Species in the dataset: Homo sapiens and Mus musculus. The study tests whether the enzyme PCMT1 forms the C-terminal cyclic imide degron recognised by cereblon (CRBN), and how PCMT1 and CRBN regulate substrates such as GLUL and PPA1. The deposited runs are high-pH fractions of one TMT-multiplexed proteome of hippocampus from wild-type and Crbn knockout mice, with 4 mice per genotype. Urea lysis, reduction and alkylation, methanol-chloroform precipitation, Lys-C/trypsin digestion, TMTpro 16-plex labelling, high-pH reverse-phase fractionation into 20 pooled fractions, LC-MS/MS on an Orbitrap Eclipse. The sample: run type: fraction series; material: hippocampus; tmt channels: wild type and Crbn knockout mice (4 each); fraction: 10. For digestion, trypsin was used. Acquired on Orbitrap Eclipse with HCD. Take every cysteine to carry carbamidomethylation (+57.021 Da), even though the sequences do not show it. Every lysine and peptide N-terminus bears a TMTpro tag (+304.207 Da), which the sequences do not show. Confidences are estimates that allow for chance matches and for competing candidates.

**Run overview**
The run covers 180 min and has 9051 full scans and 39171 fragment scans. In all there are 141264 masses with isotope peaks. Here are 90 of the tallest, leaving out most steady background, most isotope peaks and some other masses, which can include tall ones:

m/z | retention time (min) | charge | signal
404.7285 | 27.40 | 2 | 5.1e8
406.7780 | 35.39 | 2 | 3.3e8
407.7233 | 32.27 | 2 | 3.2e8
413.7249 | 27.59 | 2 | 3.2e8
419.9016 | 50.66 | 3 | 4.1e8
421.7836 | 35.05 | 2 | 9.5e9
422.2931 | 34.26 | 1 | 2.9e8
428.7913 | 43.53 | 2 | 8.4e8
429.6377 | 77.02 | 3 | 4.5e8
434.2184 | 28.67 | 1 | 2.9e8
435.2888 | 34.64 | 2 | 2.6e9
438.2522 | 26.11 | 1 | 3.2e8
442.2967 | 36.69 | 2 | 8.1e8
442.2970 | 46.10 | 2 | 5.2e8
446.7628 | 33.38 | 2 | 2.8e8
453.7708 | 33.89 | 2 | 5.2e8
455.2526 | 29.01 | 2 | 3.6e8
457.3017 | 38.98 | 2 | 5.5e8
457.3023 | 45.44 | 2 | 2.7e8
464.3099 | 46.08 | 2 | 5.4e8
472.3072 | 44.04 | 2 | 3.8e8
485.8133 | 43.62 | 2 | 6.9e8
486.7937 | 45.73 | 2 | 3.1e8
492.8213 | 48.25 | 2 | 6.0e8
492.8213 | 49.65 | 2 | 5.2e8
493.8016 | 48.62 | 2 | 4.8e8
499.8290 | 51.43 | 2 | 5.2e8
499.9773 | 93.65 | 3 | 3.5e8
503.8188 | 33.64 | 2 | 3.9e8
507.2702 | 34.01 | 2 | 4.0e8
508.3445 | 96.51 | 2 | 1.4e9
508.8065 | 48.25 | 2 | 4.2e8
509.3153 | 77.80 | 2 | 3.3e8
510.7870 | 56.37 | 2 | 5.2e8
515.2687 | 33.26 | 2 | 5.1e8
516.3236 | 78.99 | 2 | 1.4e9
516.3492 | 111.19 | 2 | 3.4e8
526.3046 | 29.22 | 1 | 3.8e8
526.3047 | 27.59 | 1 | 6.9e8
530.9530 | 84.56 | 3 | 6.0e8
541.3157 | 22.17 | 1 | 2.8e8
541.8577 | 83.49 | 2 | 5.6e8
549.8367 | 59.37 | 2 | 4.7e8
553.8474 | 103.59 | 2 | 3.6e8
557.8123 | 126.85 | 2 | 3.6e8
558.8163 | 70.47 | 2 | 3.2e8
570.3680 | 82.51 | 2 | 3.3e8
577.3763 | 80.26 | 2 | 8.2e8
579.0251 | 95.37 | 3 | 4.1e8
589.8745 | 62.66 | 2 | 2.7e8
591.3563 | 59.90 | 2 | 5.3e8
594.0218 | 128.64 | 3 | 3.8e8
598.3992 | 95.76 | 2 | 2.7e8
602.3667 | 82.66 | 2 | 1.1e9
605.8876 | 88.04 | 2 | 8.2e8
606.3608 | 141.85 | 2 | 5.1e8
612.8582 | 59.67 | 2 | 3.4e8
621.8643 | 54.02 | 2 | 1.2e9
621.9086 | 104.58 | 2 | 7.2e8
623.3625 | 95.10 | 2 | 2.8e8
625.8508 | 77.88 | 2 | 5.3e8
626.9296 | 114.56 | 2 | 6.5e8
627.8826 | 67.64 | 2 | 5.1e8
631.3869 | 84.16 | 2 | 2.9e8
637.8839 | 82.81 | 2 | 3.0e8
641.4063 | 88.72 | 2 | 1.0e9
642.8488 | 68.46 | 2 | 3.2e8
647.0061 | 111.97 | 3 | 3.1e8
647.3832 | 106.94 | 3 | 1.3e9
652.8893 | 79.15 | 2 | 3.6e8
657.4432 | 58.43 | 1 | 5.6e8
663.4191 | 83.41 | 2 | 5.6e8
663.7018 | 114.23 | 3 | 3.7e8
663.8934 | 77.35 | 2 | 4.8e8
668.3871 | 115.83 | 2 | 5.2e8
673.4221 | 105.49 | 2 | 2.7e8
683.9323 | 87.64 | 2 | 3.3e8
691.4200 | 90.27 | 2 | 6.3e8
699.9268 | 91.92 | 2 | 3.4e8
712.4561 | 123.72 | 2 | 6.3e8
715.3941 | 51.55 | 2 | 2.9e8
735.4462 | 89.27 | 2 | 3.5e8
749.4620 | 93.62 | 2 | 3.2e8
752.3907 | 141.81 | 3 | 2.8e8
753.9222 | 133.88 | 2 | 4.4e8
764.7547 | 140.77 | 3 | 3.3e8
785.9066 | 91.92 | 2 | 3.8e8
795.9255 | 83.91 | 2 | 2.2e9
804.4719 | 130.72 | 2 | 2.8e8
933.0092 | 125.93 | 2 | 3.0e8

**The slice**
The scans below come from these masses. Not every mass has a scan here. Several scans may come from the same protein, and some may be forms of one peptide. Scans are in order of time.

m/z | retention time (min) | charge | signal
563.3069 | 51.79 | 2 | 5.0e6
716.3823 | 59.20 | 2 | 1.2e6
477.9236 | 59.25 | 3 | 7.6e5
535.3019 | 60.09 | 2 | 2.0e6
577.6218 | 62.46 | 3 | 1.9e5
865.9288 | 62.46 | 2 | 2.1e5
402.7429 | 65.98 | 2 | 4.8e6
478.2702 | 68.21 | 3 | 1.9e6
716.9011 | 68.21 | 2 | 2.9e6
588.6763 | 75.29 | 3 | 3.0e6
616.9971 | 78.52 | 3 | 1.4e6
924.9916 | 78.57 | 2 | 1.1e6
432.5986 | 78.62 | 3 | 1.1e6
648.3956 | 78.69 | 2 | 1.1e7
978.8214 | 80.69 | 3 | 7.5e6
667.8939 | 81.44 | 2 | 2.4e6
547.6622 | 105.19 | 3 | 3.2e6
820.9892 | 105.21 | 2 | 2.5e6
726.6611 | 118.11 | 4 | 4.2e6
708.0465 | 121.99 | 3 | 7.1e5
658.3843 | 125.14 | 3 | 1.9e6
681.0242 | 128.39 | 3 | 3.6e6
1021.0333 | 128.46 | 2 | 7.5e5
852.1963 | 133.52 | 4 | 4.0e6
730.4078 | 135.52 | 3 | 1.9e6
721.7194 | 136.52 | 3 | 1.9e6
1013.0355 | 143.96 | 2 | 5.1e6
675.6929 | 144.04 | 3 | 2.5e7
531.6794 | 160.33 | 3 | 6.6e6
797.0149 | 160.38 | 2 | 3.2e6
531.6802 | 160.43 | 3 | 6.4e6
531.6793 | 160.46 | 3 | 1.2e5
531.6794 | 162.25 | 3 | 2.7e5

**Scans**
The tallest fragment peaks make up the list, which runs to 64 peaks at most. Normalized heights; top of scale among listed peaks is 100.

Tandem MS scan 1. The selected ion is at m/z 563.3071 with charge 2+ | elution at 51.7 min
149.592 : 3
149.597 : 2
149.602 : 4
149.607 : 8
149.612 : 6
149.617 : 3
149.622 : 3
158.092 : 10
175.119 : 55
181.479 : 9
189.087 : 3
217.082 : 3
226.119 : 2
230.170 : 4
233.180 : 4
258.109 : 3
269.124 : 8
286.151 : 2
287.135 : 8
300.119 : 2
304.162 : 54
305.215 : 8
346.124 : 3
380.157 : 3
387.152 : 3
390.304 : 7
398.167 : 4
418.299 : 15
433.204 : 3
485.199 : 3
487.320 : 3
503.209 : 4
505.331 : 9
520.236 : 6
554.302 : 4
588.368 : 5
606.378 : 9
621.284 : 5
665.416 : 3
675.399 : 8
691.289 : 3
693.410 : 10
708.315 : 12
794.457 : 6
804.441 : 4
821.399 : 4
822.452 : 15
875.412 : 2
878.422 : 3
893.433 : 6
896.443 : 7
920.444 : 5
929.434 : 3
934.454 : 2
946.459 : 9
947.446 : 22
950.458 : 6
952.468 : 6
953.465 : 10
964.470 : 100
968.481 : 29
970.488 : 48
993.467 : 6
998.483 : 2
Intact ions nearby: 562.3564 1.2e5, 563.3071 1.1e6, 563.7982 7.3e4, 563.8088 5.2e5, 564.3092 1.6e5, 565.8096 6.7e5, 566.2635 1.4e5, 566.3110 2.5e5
Fragment ions:
mz,ion
175.119,y(1)
304.162,y(2)
433.204,y(3)
520.236,y(4)
621.284,y(5)
708.315,y(6)
418.299,b(1)
505.331,b(2)
606.378,b(3)
693.410,b(4)
822.452,b(5)
158.092,y(1)-NH3
286.151,y(2)-H2O
287.135,y(2)-NH3
503.209,y(4)-NH3
691.289,y(6)-NH3
487.320,b(2)-H2O
588.368,b(3)-H2O
675.399,b(4)-H2O
804.441,b(5)-H2O
390.304,a(1)
665.416,a(4)
794.457,a(5)
554.302,precursor-H2O 2+
189.087,internal-ST
217.082,internal-SE
346.124,internal-SEE
305.215,whole tag
Best match: LSTSEER (0.95)

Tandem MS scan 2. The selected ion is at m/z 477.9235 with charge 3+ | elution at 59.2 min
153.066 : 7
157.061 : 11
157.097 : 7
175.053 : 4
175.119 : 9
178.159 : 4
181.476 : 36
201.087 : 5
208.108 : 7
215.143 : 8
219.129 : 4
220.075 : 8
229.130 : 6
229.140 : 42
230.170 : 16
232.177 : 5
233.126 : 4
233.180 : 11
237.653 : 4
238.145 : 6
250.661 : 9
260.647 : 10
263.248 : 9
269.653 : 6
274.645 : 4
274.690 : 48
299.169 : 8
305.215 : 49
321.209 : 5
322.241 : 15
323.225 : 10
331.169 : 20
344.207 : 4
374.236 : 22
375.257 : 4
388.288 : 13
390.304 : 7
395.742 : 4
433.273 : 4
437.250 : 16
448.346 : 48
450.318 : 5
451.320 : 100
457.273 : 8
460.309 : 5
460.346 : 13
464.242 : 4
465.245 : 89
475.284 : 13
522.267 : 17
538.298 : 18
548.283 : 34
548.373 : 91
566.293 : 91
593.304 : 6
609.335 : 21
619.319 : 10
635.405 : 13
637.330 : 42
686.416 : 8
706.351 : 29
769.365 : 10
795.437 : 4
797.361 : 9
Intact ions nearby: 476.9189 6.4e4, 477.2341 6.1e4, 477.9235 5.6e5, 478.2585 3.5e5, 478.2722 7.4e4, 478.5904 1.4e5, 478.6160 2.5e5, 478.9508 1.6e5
Fragment ions:
mz,ion
451.320,y(1)
548.373,y(2)
274.690,y(2) 2+
635.405,y(3)
795.437,y(4)
465.245,b(1)
566.293,b(2)
637.330,b(3)
797.361,b(4)
548.283,b(2)-H2O
619.319,b(3)-H2O
437.250,a(1)
538.298,a(2)
609.335,a(3)
769.365,a(4)
305.215,whole tag
Best match: CTACSPK (0.99)

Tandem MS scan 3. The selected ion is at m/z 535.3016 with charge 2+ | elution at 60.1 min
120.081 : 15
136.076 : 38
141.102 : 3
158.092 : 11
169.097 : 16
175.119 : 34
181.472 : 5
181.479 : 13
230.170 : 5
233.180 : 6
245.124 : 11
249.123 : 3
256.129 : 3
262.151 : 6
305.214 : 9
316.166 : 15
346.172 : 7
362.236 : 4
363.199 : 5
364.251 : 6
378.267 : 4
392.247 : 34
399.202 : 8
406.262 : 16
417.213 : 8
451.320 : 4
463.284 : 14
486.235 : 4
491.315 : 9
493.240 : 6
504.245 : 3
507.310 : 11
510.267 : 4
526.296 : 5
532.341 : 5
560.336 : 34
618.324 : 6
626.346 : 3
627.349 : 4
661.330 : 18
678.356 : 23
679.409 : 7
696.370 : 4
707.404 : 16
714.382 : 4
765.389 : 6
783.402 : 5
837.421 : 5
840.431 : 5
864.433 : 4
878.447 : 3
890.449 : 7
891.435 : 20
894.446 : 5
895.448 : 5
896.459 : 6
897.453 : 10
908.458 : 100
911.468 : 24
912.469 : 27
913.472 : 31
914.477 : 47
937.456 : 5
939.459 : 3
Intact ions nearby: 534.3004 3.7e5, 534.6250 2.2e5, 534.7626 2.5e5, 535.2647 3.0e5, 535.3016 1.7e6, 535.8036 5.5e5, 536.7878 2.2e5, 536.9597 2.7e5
Fragment ions:
mz,ion
175.119,y(1)
262.151,y(2)
363.199,y(3)
510.267,y(4)
678.356,y(6)
392.247,b(1)
560.336,b(3)
707.404,b(4)
158.092,y(1)-NH3
245.124,y(2)-NH3
346.172,y(3)-NH3
493.240,y(4)-NH3
661.330,y(6)-NH3
364.251,a(1)
532.341,a(3)
679.409,a(4)
526.296,precursor-H2O 2+
316.166,internal-PAF
417.213,internal-PAFT
504.245,internal-PAFTS
120.081,immonium F
305.214,whole tag
Best match: SPAFTSR (0.98)

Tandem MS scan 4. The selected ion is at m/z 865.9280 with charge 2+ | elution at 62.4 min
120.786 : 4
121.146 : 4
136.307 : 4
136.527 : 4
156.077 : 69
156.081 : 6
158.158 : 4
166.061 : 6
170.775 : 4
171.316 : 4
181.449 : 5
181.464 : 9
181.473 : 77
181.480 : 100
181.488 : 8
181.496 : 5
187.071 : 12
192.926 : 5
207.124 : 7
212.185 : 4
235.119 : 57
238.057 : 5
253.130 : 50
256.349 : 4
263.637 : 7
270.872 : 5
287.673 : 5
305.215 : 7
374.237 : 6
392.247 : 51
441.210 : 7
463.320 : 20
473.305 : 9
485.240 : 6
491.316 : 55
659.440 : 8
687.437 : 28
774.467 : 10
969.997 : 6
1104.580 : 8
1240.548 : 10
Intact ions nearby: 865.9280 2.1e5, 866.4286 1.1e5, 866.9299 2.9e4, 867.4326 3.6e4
Fragment ions:
mz,ion
156.077,y(1)
253.130,y(2)
441.210,y(4)
1240.548,y(13)
392.247,b(1)
491.316,b(2)
687.437,b(4)
774.467,b(5)
1104.580,b(9)
235.119,y(2)-H2O
473.305,b(2)-H2O
463.320,a(2)
659.440,a(4)
187.071,internal-GE
485.240,internal-PVSSGG
305.215,whole tag
Best match: SVPVSSGGEGETSPH (0.99)

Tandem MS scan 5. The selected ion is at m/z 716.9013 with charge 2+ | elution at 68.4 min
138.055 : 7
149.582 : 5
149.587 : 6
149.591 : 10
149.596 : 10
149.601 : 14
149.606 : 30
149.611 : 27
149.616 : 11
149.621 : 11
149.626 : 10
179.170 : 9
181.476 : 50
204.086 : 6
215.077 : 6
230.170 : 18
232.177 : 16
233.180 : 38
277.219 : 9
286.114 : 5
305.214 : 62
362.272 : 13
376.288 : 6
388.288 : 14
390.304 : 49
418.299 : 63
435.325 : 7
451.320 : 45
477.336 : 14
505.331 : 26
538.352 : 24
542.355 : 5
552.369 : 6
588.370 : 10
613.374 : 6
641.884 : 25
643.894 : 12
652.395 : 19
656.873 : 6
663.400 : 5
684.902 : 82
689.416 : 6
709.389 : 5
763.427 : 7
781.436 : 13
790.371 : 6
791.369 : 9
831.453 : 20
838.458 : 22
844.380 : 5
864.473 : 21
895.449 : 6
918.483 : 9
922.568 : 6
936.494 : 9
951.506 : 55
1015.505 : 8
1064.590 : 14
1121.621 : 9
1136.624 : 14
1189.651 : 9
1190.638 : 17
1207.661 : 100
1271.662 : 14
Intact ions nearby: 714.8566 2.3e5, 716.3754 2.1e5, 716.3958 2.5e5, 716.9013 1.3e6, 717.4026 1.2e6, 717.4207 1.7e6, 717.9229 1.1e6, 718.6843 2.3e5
Fragment ions:
mz,ion
451.320,y(1)
538.352,y(2)
652.395,y(3)
781.436,y(4)
1015.505,y(6)
418.299,b(1)
505.331,b(2)
895.449,b(5)
763.427,y(4)-H2O
864.473,y(5)-CH4SO
951.506,y(6)-CH4SO
588.370,b(3)-CH4SO
831.453,b(5)-CH4SO
918.483,b(6)-CH4SO
390.304,a(1)
477.336,a(2)
684.902,precursor-CH4SO 2+
305.214,whole tag
Best match: ISM(ox)ENSK (0.99)

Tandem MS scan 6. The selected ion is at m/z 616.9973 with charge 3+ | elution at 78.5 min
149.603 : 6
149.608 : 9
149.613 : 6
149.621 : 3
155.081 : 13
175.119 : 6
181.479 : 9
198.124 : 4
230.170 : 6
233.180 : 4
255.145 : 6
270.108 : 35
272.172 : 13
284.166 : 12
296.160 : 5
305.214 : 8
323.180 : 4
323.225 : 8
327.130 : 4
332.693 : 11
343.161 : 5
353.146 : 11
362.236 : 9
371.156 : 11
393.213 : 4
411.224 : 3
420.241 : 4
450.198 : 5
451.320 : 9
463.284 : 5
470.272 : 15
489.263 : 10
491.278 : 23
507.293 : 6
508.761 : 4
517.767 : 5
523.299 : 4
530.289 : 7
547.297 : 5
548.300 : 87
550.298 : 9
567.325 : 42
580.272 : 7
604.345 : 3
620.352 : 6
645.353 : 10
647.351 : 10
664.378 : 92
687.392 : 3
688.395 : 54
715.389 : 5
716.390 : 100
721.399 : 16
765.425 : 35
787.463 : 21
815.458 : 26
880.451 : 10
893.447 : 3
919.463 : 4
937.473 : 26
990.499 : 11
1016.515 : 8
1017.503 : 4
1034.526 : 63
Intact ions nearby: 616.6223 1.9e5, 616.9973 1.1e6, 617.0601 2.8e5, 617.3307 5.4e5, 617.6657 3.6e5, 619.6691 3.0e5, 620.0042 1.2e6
Fragment ions:
mz,ion
175.119,y(1)
272.172,y(2)
470.272,y(4)
567.325,y(5)
284.166,y(5) 2+
664.378,y(6)
332.693,y(6) 2+
765.425,y(7)
880.451,y(8)
937.473,y(9)
1034.526,y(10)
517.767,y(10) 2+
362.236,b(1)
491.278,b(2)
548.300,b(3)
645.353,b(4)
716.390,b(5)
815.458,b(6)
255.145,y(2)-NH3
550.298,y(5)-NH3
647.351,y(6)-NH3
919.463,y(9)-H2O
1016.515,y(10)-H2O
1017.503,y(10)-NH3
508.761,y(10)-H2O 2+
530.289,b(3)-H2O
463.284,a(2)
688.395,a(5)
787.463,a(6)
155.081,internal-GP
270.108,internal-PGD
296.160,internal-TPP
371.156,internal-PGDT
393.213,internal-TPPP
305.214,whole tag
Best match: GEGPAVPGDTPPPTPR (0.99)

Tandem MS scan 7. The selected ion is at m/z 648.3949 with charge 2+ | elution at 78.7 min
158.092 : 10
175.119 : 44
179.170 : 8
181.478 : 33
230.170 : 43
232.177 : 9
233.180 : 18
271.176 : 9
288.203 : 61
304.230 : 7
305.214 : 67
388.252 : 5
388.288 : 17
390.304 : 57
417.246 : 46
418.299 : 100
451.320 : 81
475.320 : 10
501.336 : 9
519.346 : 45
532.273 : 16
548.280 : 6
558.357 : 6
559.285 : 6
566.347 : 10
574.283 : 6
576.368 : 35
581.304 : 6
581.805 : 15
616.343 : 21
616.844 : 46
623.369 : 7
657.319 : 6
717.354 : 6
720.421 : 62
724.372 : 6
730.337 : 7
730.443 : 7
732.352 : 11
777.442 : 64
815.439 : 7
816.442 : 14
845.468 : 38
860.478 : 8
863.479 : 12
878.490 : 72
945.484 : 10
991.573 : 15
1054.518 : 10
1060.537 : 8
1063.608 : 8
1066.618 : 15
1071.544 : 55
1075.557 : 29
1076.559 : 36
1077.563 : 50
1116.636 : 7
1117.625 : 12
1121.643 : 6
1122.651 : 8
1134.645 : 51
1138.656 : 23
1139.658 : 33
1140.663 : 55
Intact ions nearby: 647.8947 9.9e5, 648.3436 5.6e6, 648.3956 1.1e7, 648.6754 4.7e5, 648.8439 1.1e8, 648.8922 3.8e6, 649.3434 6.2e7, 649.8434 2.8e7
Fragment ions:
mz,ion
451.320,y(1)
566.347,y(2)
623.369,y(3)
720.421,y(4)
777.442,y(5)
878.490,y(6)
418.299,b(1)
519.346,b(2)
576.368,b(3)
730.443,b(5)
845.468,b(6)
860.478,y(6)-H2O
501.336,b(2)-H2O
558.357,b(3)-H2O
390.304,a(1)
305.214,whole tag
Best match: LTGPGDK (0.99)

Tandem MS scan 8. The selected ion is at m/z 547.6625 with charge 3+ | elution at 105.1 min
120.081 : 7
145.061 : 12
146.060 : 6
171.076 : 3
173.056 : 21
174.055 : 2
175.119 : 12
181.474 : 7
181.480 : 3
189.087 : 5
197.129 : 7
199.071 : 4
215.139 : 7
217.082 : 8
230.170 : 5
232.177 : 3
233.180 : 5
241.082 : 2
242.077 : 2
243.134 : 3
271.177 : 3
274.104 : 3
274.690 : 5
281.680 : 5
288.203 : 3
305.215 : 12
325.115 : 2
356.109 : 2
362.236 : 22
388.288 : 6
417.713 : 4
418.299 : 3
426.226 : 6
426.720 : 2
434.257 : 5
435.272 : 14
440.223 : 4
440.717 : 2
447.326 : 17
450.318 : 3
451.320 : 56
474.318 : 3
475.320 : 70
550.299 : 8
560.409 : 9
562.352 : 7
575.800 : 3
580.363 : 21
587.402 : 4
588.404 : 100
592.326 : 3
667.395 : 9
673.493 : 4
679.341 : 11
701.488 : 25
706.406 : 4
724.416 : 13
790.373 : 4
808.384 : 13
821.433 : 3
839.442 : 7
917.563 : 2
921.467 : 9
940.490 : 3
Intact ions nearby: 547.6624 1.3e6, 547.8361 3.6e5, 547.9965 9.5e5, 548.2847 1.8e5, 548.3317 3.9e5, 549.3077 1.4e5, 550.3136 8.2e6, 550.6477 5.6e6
Fragment ions:
mz,ion
451.320,y(1)
580.363,y(2)
667.395,y(3)
724.416,y(4)
839.442,y(5)
940.490,y(6)
362.236,b(1)
475.320,b(2)
588.404,b(3)
701.488,b(4)
917.563,b(6)
562.352,y(2)-H2O
281.680,y(2)-H2O 2+
706.406,y(4)-H2O
821.433,y(5)-H2O
447.326,a(2)
560.409,a(3)
673.493,a(4)
145.061,internal-GS
173.056,internal-DG
189.087,internal-TD-CO
197.129,internal-LT-H2O
199.071,internal-TD-H2O
215.139,internal-LT
217.082,internal-TD
274.104,internal-TDG
305.215,whole tag
Best match: GILLTDGSEK (0.99)

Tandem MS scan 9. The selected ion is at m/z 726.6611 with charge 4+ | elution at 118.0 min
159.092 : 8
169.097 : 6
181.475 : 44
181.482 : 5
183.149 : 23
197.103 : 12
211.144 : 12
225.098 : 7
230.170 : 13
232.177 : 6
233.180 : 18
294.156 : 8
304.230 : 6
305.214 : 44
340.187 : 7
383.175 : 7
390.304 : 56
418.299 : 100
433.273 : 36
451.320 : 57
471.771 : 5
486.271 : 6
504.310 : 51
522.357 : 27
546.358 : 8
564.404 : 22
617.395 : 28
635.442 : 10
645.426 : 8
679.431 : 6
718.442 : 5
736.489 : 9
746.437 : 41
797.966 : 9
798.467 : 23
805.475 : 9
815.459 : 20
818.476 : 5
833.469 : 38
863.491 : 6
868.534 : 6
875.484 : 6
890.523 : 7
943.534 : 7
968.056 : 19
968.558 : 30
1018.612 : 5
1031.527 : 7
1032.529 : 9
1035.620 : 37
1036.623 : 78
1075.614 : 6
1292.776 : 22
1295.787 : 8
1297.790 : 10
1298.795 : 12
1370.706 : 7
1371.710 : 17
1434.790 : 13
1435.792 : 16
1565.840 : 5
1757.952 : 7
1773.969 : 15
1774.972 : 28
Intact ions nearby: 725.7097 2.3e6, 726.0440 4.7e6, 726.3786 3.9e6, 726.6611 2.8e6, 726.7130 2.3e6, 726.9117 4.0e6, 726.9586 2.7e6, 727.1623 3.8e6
Fragment ions:
mz,ion
451.320,y(1)
564.404,y(2)
679.431,y(3)
890.523,y(5)
797.966,y(12) 2+
433.273,b(1)
504.310,b(2)
617.395,b(3)
746.437,b(4)
833.469,b(5)
815.459,b(5)-H2O
718.442,a(4)
805.475,a(5)
340.187,internal-PLE
305.214,whole tag
Best match: QALESHPLEPGRPLPSPNDLK (0.99)
Likely also present: IPAMTIAK (2+, m/z 726.96): y(2) 522.357, y(3) 635.442, y(4) 736.489, b(5) 818.476, y(7) 1035.620

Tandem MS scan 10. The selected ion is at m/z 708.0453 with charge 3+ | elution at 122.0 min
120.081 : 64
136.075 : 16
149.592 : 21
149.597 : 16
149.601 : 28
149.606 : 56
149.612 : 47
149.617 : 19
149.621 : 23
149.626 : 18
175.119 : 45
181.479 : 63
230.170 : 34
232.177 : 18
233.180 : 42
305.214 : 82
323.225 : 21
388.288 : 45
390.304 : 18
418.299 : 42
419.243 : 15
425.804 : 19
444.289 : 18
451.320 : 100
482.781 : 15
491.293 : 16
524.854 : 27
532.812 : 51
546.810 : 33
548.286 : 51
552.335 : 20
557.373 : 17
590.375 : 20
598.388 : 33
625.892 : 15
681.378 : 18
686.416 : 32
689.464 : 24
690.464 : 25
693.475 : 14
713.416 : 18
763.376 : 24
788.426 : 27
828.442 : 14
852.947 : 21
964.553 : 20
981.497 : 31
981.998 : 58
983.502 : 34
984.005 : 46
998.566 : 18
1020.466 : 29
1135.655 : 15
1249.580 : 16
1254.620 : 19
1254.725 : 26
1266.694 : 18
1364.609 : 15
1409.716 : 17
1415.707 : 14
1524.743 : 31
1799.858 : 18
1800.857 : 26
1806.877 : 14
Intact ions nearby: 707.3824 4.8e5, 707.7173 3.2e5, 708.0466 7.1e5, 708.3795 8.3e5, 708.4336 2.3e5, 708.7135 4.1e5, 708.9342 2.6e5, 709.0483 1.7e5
Fragment ions:
mz,ion
451.320,y(1)
598.388,y(2)
713.416,y(3)
828.442,y(4)
964.553,b(5)
482.781,b(5) 2+
546.810,b(6) 2+
1409.716,b(9)
1524.743,b(10)
1254.620,y(8)-H2O
557.373,b(2)-NH3
686.416,b(3)-NH3
120.081,immonium F
305.214,whole tag
Best match: RLEFNQAMDDFK (0.99)

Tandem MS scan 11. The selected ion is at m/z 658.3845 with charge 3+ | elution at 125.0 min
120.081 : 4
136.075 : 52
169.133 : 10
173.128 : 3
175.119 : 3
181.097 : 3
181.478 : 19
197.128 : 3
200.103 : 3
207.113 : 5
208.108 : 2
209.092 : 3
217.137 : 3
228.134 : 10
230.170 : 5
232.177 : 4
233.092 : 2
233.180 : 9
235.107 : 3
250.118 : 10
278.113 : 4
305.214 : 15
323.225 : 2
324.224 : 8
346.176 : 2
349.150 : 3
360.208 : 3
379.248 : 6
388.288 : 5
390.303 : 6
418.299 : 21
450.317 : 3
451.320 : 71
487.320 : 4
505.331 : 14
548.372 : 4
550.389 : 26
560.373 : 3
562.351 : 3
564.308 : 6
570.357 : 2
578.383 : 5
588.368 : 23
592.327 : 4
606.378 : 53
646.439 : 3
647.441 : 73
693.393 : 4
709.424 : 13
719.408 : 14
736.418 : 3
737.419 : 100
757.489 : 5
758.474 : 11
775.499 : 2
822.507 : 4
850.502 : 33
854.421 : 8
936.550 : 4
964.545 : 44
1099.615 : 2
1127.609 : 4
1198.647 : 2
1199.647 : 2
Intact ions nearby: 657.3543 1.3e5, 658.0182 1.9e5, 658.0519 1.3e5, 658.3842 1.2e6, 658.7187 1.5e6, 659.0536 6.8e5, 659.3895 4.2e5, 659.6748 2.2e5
Fragment ions:
mz,ion
451.320,y(1)
550.389,y(2)
647.441,y(3)
324.224,y(3) 2+
775.499,y(4)
418.299,b(1)
505.331,b(2)
606.378,b(3)
737.419,b(4)
850.502,b(5)
964.545,b(6)
1127.609,b(7)
1198.647,b(8)
757.489,y(4)-H2O
758.474,y(4)-NH3
487.320,b(2)-H2O
588.368,b(3)-H2O
719.408,b(4)-H2O
390.303,a(1)
578.383,a(3)
709.424,a(4)
822.507,a(5)
936.550,a(6)
1099.615,a(7)
169.133,internal-PV-CO
197.128,internal-PV
200.103,internal-AQ
207.113,internal-YA-CO
228.134,internal-IN
235.107,internal-YA
250.118,internal-NY-CO
278.113,internal-NY
349.150,internal-NYA
136.075,immonium Y
305.214,whole tag
1199.647,b(8) 13C
Best match: LSTMINYAQPVK (0.99)

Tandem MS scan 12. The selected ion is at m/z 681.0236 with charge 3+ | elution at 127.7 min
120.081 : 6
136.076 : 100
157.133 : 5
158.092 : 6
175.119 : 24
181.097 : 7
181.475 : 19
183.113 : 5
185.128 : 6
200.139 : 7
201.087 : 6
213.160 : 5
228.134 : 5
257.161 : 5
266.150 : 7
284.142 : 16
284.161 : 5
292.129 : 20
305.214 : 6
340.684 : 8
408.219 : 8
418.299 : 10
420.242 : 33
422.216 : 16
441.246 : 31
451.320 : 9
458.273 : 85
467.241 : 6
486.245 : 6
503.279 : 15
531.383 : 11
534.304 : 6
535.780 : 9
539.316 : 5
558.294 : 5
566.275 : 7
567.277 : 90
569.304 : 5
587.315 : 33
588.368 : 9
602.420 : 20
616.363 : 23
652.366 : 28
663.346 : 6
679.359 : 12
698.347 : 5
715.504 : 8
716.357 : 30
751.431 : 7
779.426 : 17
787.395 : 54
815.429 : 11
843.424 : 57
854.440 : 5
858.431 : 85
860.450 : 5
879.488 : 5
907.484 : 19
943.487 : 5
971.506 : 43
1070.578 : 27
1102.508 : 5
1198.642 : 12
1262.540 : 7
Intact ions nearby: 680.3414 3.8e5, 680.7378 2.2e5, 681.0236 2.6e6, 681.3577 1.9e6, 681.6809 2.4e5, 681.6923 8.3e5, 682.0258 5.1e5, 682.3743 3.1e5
Fragment ions:
mz,ion
175.119,y(1)
458.273,y(4)
587.315,y(5)
716.357,y(6)
787.395,y(7)
858.431,y(8)
1070.578,y(10)
1198.642,y(11)
420.242,b(1)
567.277,b(2)
843.424,b(4)
158.092,y(1)-NH3
257.161,y(2)-NH3
441.246,y(4)-NH3
569.304,y(5)-H2O
698.347,y(6)-H2O
503.279,b(2)-CH4SO
616.363,b(3)-CH4SO
779.426,b(4)-CH4SO
907.484,b(5)-CH4SO
652.366,a(3)
815.429,a(4)
157.133,internal-LA-CO
185.128,internal-LA
200.139,internal-QV-CO
201.087,internal-AE
213.160,internal-VL
228.134,internal-QV
266.150,internal-PSV-H2O
284.161,internal-PSV
292.129,internal-YQ
136.076,immonium Y
305.214,whole tag
Best match: DM(ox)LYQVLAAEEPSVR (0.99)

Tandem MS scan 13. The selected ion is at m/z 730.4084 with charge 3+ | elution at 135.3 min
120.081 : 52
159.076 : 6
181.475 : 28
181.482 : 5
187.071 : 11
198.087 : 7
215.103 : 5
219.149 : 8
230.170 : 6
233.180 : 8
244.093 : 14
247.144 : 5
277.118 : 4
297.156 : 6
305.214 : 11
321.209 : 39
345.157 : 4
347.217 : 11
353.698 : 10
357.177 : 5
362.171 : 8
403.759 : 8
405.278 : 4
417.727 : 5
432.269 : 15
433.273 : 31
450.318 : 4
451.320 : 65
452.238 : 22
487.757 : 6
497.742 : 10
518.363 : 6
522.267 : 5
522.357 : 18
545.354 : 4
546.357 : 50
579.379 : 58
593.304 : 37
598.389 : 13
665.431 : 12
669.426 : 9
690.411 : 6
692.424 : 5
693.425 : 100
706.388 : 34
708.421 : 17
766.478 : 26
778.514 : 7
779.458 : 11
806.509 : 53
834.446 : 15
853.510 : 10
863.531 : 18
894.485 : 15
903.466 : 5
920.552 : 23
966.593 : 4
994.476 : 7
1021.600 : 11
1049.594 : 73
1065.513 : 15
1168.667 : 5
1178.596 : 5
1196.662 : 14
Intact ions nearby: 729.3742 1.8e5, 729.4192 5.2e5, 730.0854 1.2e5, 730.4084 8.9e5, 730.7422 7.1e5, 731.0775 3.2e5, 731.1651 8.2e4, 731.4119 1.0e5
Fragment ions:
mz,ion
451.320,y(1)
522.357,y(2)
579.379,y(3)
708.421,y(4)
779.458,y(5)
894.485,y(6)
433.273,b(1)
546.357,b(2)
693.425,b(3)
806.509,b(4)
863.531,b(5)
920.552,b(6)
1049.594,b(7)
1196.662,b(8)
690.411,y(4)-H2O
405.278,a(1)
518.363,a(2)
665.431,a(3)
778.514,a(4)
1021.600,a(7)
1168.667,a(8)
159.076,internal-GE-CO
187.071,internal-GE
215.103,internal-VD
219.149,internal-FV-CO
244.093,internal-GGE
247.144,internal-FV
277.118,internal-EF
357.177,internal-IGGE
362.171,internal-FVD
120.081,immonium F
305.214,whole tag
Best match: QLFIGGEFVDAEGAK (0.99)

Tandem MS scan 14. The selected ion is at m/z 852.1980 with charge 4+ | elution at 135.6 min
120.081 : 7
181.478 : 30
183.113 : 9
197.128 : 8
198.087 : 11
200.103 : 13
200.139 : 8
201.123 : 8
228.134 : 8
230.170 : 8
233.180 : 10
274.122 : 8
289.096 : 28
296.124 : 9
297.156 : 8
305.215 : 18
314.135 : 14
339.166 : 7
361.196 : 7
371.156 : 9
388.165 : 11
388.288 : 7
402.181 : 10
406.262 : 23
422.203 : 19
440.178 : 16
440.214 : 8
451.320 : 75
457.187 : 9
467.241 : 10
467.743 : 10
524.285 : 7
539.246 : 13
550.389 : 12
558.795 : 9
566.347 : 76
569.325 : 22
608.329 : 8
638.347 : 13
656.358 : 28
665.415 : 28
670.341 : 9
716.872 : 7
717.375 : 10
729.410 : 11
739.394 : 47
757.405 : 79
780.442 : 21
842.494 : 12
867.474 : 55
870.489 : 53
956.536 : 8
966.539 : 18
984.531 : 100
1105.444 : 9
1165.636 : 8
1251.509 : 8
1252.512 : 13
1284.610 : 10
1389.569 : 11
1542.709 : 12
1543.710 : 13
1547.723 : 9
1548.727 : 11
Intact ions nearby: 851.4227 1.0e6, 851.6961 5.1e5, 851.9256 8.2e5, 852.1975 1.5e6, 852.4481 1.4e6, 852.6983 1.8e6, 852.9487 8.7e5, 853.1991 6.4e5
Fragment ions:
mz,ion
451.320,y(1)
566.347,y(2)
665.415,y(3)
780.442,y(4)
867.474,y(5)
966.539,y(6)
1165.636,y(8)
406.262,b(1)
569.325,b(2)
656.358,b(3)
757.405,b(4)
870.489,b(5)
984.531,b(6)
638.347,b(3)-H2O
739.394,b(4)-H2O
729.410,a(4)
842.494,a(5)
956.536,a(6)
183.113,internal-SL-H2O
200.103,internal-AQ
200.139,internal-IN-CO
201.123,internal-SL
228.134,internal-IN
274.122,internal-IC
289.096,internal-CQ
296.124,internal-PTD-H2O
314.135,internal-PTD
371.156,internal-PTDG
388.165,internal-CQV
402.181,internal-ICQ
305.215,whole tag
Best match: TYSTINPTDGSVICQVSLAQVSDVDK (0.99)

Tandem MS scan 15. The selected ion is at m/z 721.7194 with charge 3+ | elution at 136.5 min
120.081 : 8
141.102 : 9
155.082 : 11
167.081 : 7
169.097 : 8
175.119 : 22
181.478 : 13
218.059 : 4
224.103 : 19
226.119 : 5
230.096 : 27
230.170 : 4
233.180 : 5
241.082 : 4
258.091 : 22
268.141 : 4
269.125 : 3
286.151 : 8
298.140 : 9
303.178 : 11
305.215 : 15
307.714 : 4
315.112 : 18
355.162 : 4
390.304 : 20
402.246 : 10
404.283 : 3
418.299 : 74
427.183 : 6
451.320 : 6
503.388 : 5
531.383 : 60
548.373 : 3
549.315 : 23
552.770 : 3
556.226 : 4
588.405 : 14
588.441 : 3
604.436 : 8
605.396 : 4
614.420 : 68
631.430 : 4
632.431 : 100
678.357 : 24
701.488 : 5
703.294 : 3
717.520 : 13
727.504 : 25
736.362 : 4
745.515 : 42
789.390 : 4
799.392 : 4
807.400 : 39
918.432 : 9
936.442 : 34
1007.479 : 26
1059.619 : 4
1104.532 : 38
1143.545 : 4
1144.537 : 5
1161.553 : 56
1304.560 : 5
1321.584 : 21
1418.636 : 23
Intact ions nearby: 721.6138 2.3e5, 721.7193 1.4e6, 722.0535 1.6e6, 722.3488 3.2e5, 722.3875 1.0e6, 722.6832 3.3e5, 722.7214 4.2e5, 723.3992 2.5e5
Fragment ions:
mz,ion
175.119,y(1)
303.178,y(2)
402.246,y(3)
549.315,y(4)
678.357,y(5)
807.400,y(6)
936.442,y(7)
1007.479,y(8)
1104.532,y(9)
552.770,y(9) 2+
1161.553,y(10)
1321.584,y(11)
1418.636,y(12)
418.299,b(1)
531.383,b(2)
632.431,b(3)
745.515,b(4)
1059.619,b(7)
286.151,y(2)-NH3
789.390,y(6)-H2O
918.432,y(7)-H2O
1143.545,y(10)-H2O
1144.537,y(10)-NH3
1304.560,y(11)-NH3
614.420,b(3)-H2O
727.504,b(4)-H2O
390.304,a(1)
503.388,a(2)
604.436,a(3)
717.520,a(4)
141.102,internal-PA-CO
155.082,internal-GP
169.097,internal-PA
218.059,internal-CG
226.119,internal-GPA
230.096,internal-PC-CO
258.091,internal-PC
298.140,internal-PAE
315.112,internal-PCG
355.162,internal-GPAE
427.183,internal-PAEE
556.226,internal-PAEEE
703.294,internal-PAEEEF
120.081,immonium F
305.215,whole tag
Best match: LLTLPCGPAEEEFVQR (0.99)

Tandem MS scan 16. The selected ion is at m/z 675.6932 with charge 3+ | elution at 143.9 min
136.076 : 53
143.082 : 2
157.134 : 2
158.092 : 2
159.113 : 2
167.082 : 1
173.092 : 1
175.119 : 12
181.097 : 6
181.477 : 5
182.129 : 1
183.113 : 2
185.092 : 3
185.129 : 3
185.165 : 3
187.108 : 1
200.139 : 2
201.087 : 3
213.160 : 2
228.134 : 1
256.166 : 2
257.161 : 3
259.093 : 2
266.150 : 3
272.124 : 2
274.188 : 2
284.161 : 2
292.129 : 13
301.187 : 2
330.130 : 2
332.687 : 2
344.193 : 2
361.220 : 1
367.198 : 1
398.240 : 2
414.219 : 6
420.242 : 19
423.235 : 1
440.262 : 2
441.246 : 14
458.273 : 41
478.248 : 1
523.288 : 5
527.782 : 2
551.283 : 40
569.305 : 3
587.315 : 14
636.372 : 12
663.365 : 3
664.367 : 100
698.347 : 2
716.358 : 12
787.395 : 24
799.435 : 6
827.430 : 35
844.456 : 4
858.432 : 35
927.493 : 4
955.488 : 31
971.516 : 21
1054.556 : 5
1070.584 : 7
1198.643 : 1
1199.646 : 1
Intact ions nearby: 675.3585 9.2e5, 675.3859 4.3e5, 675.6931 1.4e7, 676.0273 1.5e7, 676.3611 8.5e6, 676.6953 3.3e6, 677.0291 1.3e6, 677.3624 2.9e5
Compared with scan 12, the neutral mass is about 15.99 Da lighter. Shared peaks include scan 12's y(1), y(4), y(5), y(6), y(7), y(8), y(10) and y(11). Moved by the same mass: scan 12's b(2) to 551.283, b(4) to 827.430.
Fragment ions:
mz,ion
175.119,y(1)
274.188,y(2)
361.220,y(3)
458.273,y(4)
587.315,y(5)
716.358,y(6)
787.395,y(7)
858.432,y(8)
971.516,y(9)
1070.584,y(10)
1198.643,y(11)
420.242,b(1)
551.283,b(2)
664.367,b(3)
827.430,b(4)
955.488,b(5)
1054.556,b(6)
158.092,y(1)-NH3
257.161,y(2)-NH3
344.193,y(3)-NH3
440.262,y(4)-H2O
441.246,y(4)-NH3
569.305,y(5)-H2O
698.347,y(6)-H2O
523.288,a(2)
636.372,a(3)
799.435,a(4)
927.493,a(5)
143.082,internal-AA
157.134,internal-LA-CO
159.113,internal-SV-CO
167.082,internal-PS-H2O
173.092,internal-AE-CO
185.092,internal-PS
185.129,internal-LA
185.165,internal-VL-CO
187.108,internal-SV
200.139,internal-QV-CO
201.087,internal-AE
213.160,internal-VL
228.134,internal-QV
256.166,internal-LAA
259.093,internal-EE
266.150,internal-PSV-H2O
272.124,internal-AAE
284.161,internal-PSV
292.129,internal-YQ
330.130,internal-AEE
136.076,immonium Y
1199.646,y(11) 13C
Best match: DMLYQVLAAEEPSVR (0.99)

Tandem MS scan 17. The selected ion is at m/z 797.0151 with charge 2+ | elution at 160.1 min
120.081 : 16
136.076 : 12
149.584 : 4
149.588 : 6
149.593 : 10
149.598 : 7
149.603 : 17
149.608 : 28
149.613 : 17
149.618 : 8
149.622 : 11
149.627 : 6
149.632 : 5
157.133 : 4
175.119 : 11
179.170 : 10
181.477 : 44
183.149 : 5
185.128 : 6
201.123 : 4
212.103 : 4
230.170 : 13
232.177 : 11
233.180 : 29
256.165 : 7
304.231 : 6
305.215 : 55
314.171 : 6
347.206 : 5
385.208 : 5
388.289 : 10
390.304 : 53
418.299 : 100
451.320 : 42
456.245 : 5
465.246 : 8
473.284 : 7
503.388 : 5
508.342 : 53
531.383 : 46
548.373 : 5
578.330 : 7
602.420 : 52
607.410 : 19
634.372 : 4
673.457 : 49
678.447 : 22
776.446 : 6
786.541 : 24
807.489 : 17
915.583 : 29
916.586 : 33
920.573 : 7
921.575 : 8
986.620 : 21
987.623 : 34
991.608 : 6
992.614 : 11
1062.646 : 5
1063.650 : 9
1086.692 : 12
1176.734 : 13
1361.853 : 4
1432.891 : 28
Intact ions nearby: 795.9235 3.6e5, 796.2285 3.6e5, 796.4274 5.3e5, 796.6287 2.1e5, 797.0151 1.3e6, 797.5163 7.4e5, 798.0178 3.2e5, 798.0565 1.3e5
Fragment ions:
mz,ion
451.320,y(1)
508.342,y(2)
607.410,y(3)
678.447,y(4)
807.489,y(5)
920.573,y(6)
991.608,y(7)
1062.646,y(8)
418.299,b(1)
531.383,b(2)
602.420,b(3)
673.457,b(4)
786.541,b(5)
915.583,b(6)
986.620,b(7)
390.304,a(1)
503.388,a(2)
157.133,internal-LA-CO
185.128,internal-LA
256.165,internal-LAA
314.171,internal-ALE
385.208,internal-AALE
305.215,whole tag
916.586,b(6) 13C
921.575,y(6) 13C
Best match: ILAALEAVGK (0.99)

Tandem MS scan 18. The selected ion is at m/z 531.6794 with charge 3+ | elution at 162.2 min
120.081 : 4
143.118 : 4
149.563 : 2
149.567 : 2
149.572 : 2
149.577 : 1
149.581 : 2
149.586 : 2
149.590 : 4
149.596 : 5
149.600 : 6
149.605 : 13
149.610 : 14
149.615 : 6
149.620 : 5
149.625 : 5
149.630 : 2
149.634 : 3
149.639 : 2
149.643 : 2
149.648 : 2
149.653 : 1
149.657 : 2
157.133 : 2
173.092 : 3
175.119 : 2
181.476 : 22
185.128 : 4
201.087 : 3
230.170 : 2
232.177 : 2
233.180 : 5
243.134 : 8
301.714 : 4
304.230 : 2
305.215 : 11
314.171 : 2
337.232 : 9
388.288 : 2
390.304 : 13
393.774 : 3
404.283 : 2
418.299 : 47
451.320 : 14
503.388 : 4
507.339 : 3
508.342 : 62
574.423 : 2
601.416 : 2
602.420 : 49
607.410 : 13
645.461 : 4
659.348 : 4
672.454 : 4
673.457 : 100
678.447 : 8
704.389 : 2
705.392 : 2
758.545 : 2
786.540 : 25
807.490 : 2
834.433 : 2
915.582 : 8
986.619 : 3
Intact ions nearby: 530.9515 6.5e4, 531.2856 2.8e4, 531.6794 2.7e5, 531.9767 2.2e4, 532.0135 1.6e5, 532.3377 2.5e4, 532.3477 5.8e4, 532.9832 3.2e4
The same neutral mass as scan 17, at another charge, but 2 min later. Shared peaks include that scan's b(5), b(6), b(7), y(1), y(2), y(3), y(4) and y(5).
Fragment ions:
mz,ion
451.320,y(1)
508.342,y(2)
607.410,y(3)
678.447,y(4)
807.490,y(5)
418.299,b(1)
602.420,b(3)
673.457,b(4)
786.540,b(5)
915.582,b(6)
986.619,b(7)
390.304,a(1)
503.388,a(2)
574.423,a(3)
645.461,a(4)
758.545,a(5)
157.133,internal-LA-CO
173.092,internal-EA-CO
185.128,internal-LA
201.087,internal-EA
243.134,internal-LE
314.171,internal-ALE
305.215,whole tag
Best match: ILAALEAVGK (0.99)

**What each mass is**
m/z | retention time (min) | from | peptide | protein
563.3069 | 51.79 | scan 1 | LSTSEER | Huwe1 (or a close relative)
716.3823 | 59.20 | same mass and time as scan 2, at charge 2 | CTACSPK | Atg7
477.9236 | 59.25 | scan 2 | CTACSPK | Atg7
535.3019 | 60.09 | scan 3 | SPAFTSR | Huwe1
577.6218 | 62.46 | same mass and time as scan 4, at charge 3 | SVPVSSGGEGETSPH | Huwe1
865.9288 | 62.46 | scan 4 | SVPVSSGGEGETSPH | Huwe1
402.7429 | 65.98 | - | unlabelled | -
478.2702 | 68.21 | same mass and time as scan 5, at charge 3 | ISM(ox)ENSK | Plcb4
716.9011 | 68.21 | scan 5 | ISM(ox)ENSK | Plcb4
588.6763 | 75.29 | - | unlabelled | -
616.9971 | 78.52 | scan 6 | GEGPAVPGDTPPPTPR | Ppfia3
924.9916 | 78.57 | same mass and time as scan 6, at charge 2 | GEGPAVPGDTPPPTPR | Ppfia3
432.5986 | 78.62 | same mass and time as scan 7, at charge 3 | LTGPGDK | Ppfia3
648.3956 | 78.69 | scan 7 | LTGPGDK | Ppfia3
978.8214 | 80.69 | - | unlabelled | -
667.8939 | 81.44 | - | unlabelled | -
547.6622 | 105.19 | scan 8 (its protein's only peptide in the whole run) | GILLTDGSEK | Smarca2 (rests on one peptide)
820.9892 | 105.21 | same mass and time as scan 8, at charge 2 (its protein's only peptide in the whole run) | GILLTDGSEK | Smarca2 (rests on one peptide)
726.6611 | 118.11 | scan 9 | QALESHPLEPGRPLPSPNDLK | Plcb4
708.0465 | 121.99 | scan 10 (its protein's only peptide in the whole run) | RLEFNQAMDDFK | Cuedc1 (rests on one peptide)
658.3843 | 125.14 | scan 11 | LSTMINYAQPVK | Plcb4
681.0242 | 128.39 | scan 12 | DM(ox)LYQVLAAEEPSVR | Spr
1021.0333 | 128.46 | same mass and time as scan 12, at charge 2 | DM(ox)LYQVLAAEEPSVR | Spr
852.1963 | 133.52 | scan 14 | TYSTINPTDGSVICQVSLAQVSDVDK | Aldh1l1
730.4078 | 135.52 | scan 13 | QLFIGGEFVDAEGAK | Aldh1l1
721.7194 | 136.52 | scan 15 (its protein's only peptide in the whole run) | LLTLPCGPAEEEFVQR | Mrps9 (rests on one peptide)
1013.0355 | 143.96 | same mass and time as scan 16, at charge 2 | DMLYQVLAAEEPSVR | Spr
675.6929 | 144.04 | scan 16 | DMLYQVLAAEEPSVR | Spr
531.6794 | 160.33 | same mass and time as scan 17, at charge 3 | ILAALEAVGK | Plcb4
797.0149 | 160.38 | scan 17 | ILAALEAVGK | Plcb4
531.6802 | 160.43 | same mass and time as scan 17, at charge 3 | ILAALEAVGK | Plcb4
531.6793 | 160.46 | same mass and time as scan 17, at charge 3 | ILAALEAVGK | Plcb4
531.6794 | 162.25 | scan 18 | ILAALEAVGK | Plcb4

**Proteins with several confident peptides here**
- Scans 1, 3 and 4: 3 peptides of E3 ubiquitin-protein ligase HUWE1 (Huwe1, Q7TMY8). These scans cover residues 3127-3133, 3245-3251 and 3411-3425 of its 4377 residues. 1 of the peptides could also come from a close relative.
- Scans 5, 9, 11, 17 and 18: 4 peptides of 1-phosphatidylinositol 4,5-bisphosphate phosphodiesterase (Plcb4, Q91UZ1). These scans cover residues 79-88, 435-455, 565-576 and 1083-1089 of its 1175 residues.
- Scans 6 and 7: 2 peptides of Liprin-alpha-3 (Ppfia3, P60469). These scans cover residues 705-720 and 808-814 of its 1194 residues.
- Scans 13 and 14: 2 peptides of Cytosolic 10-formyltetrahydrofolate dehydrogenase (Aldh1l1, Q8R0Y6). These scans cover residues 423-463 of its 902 residues.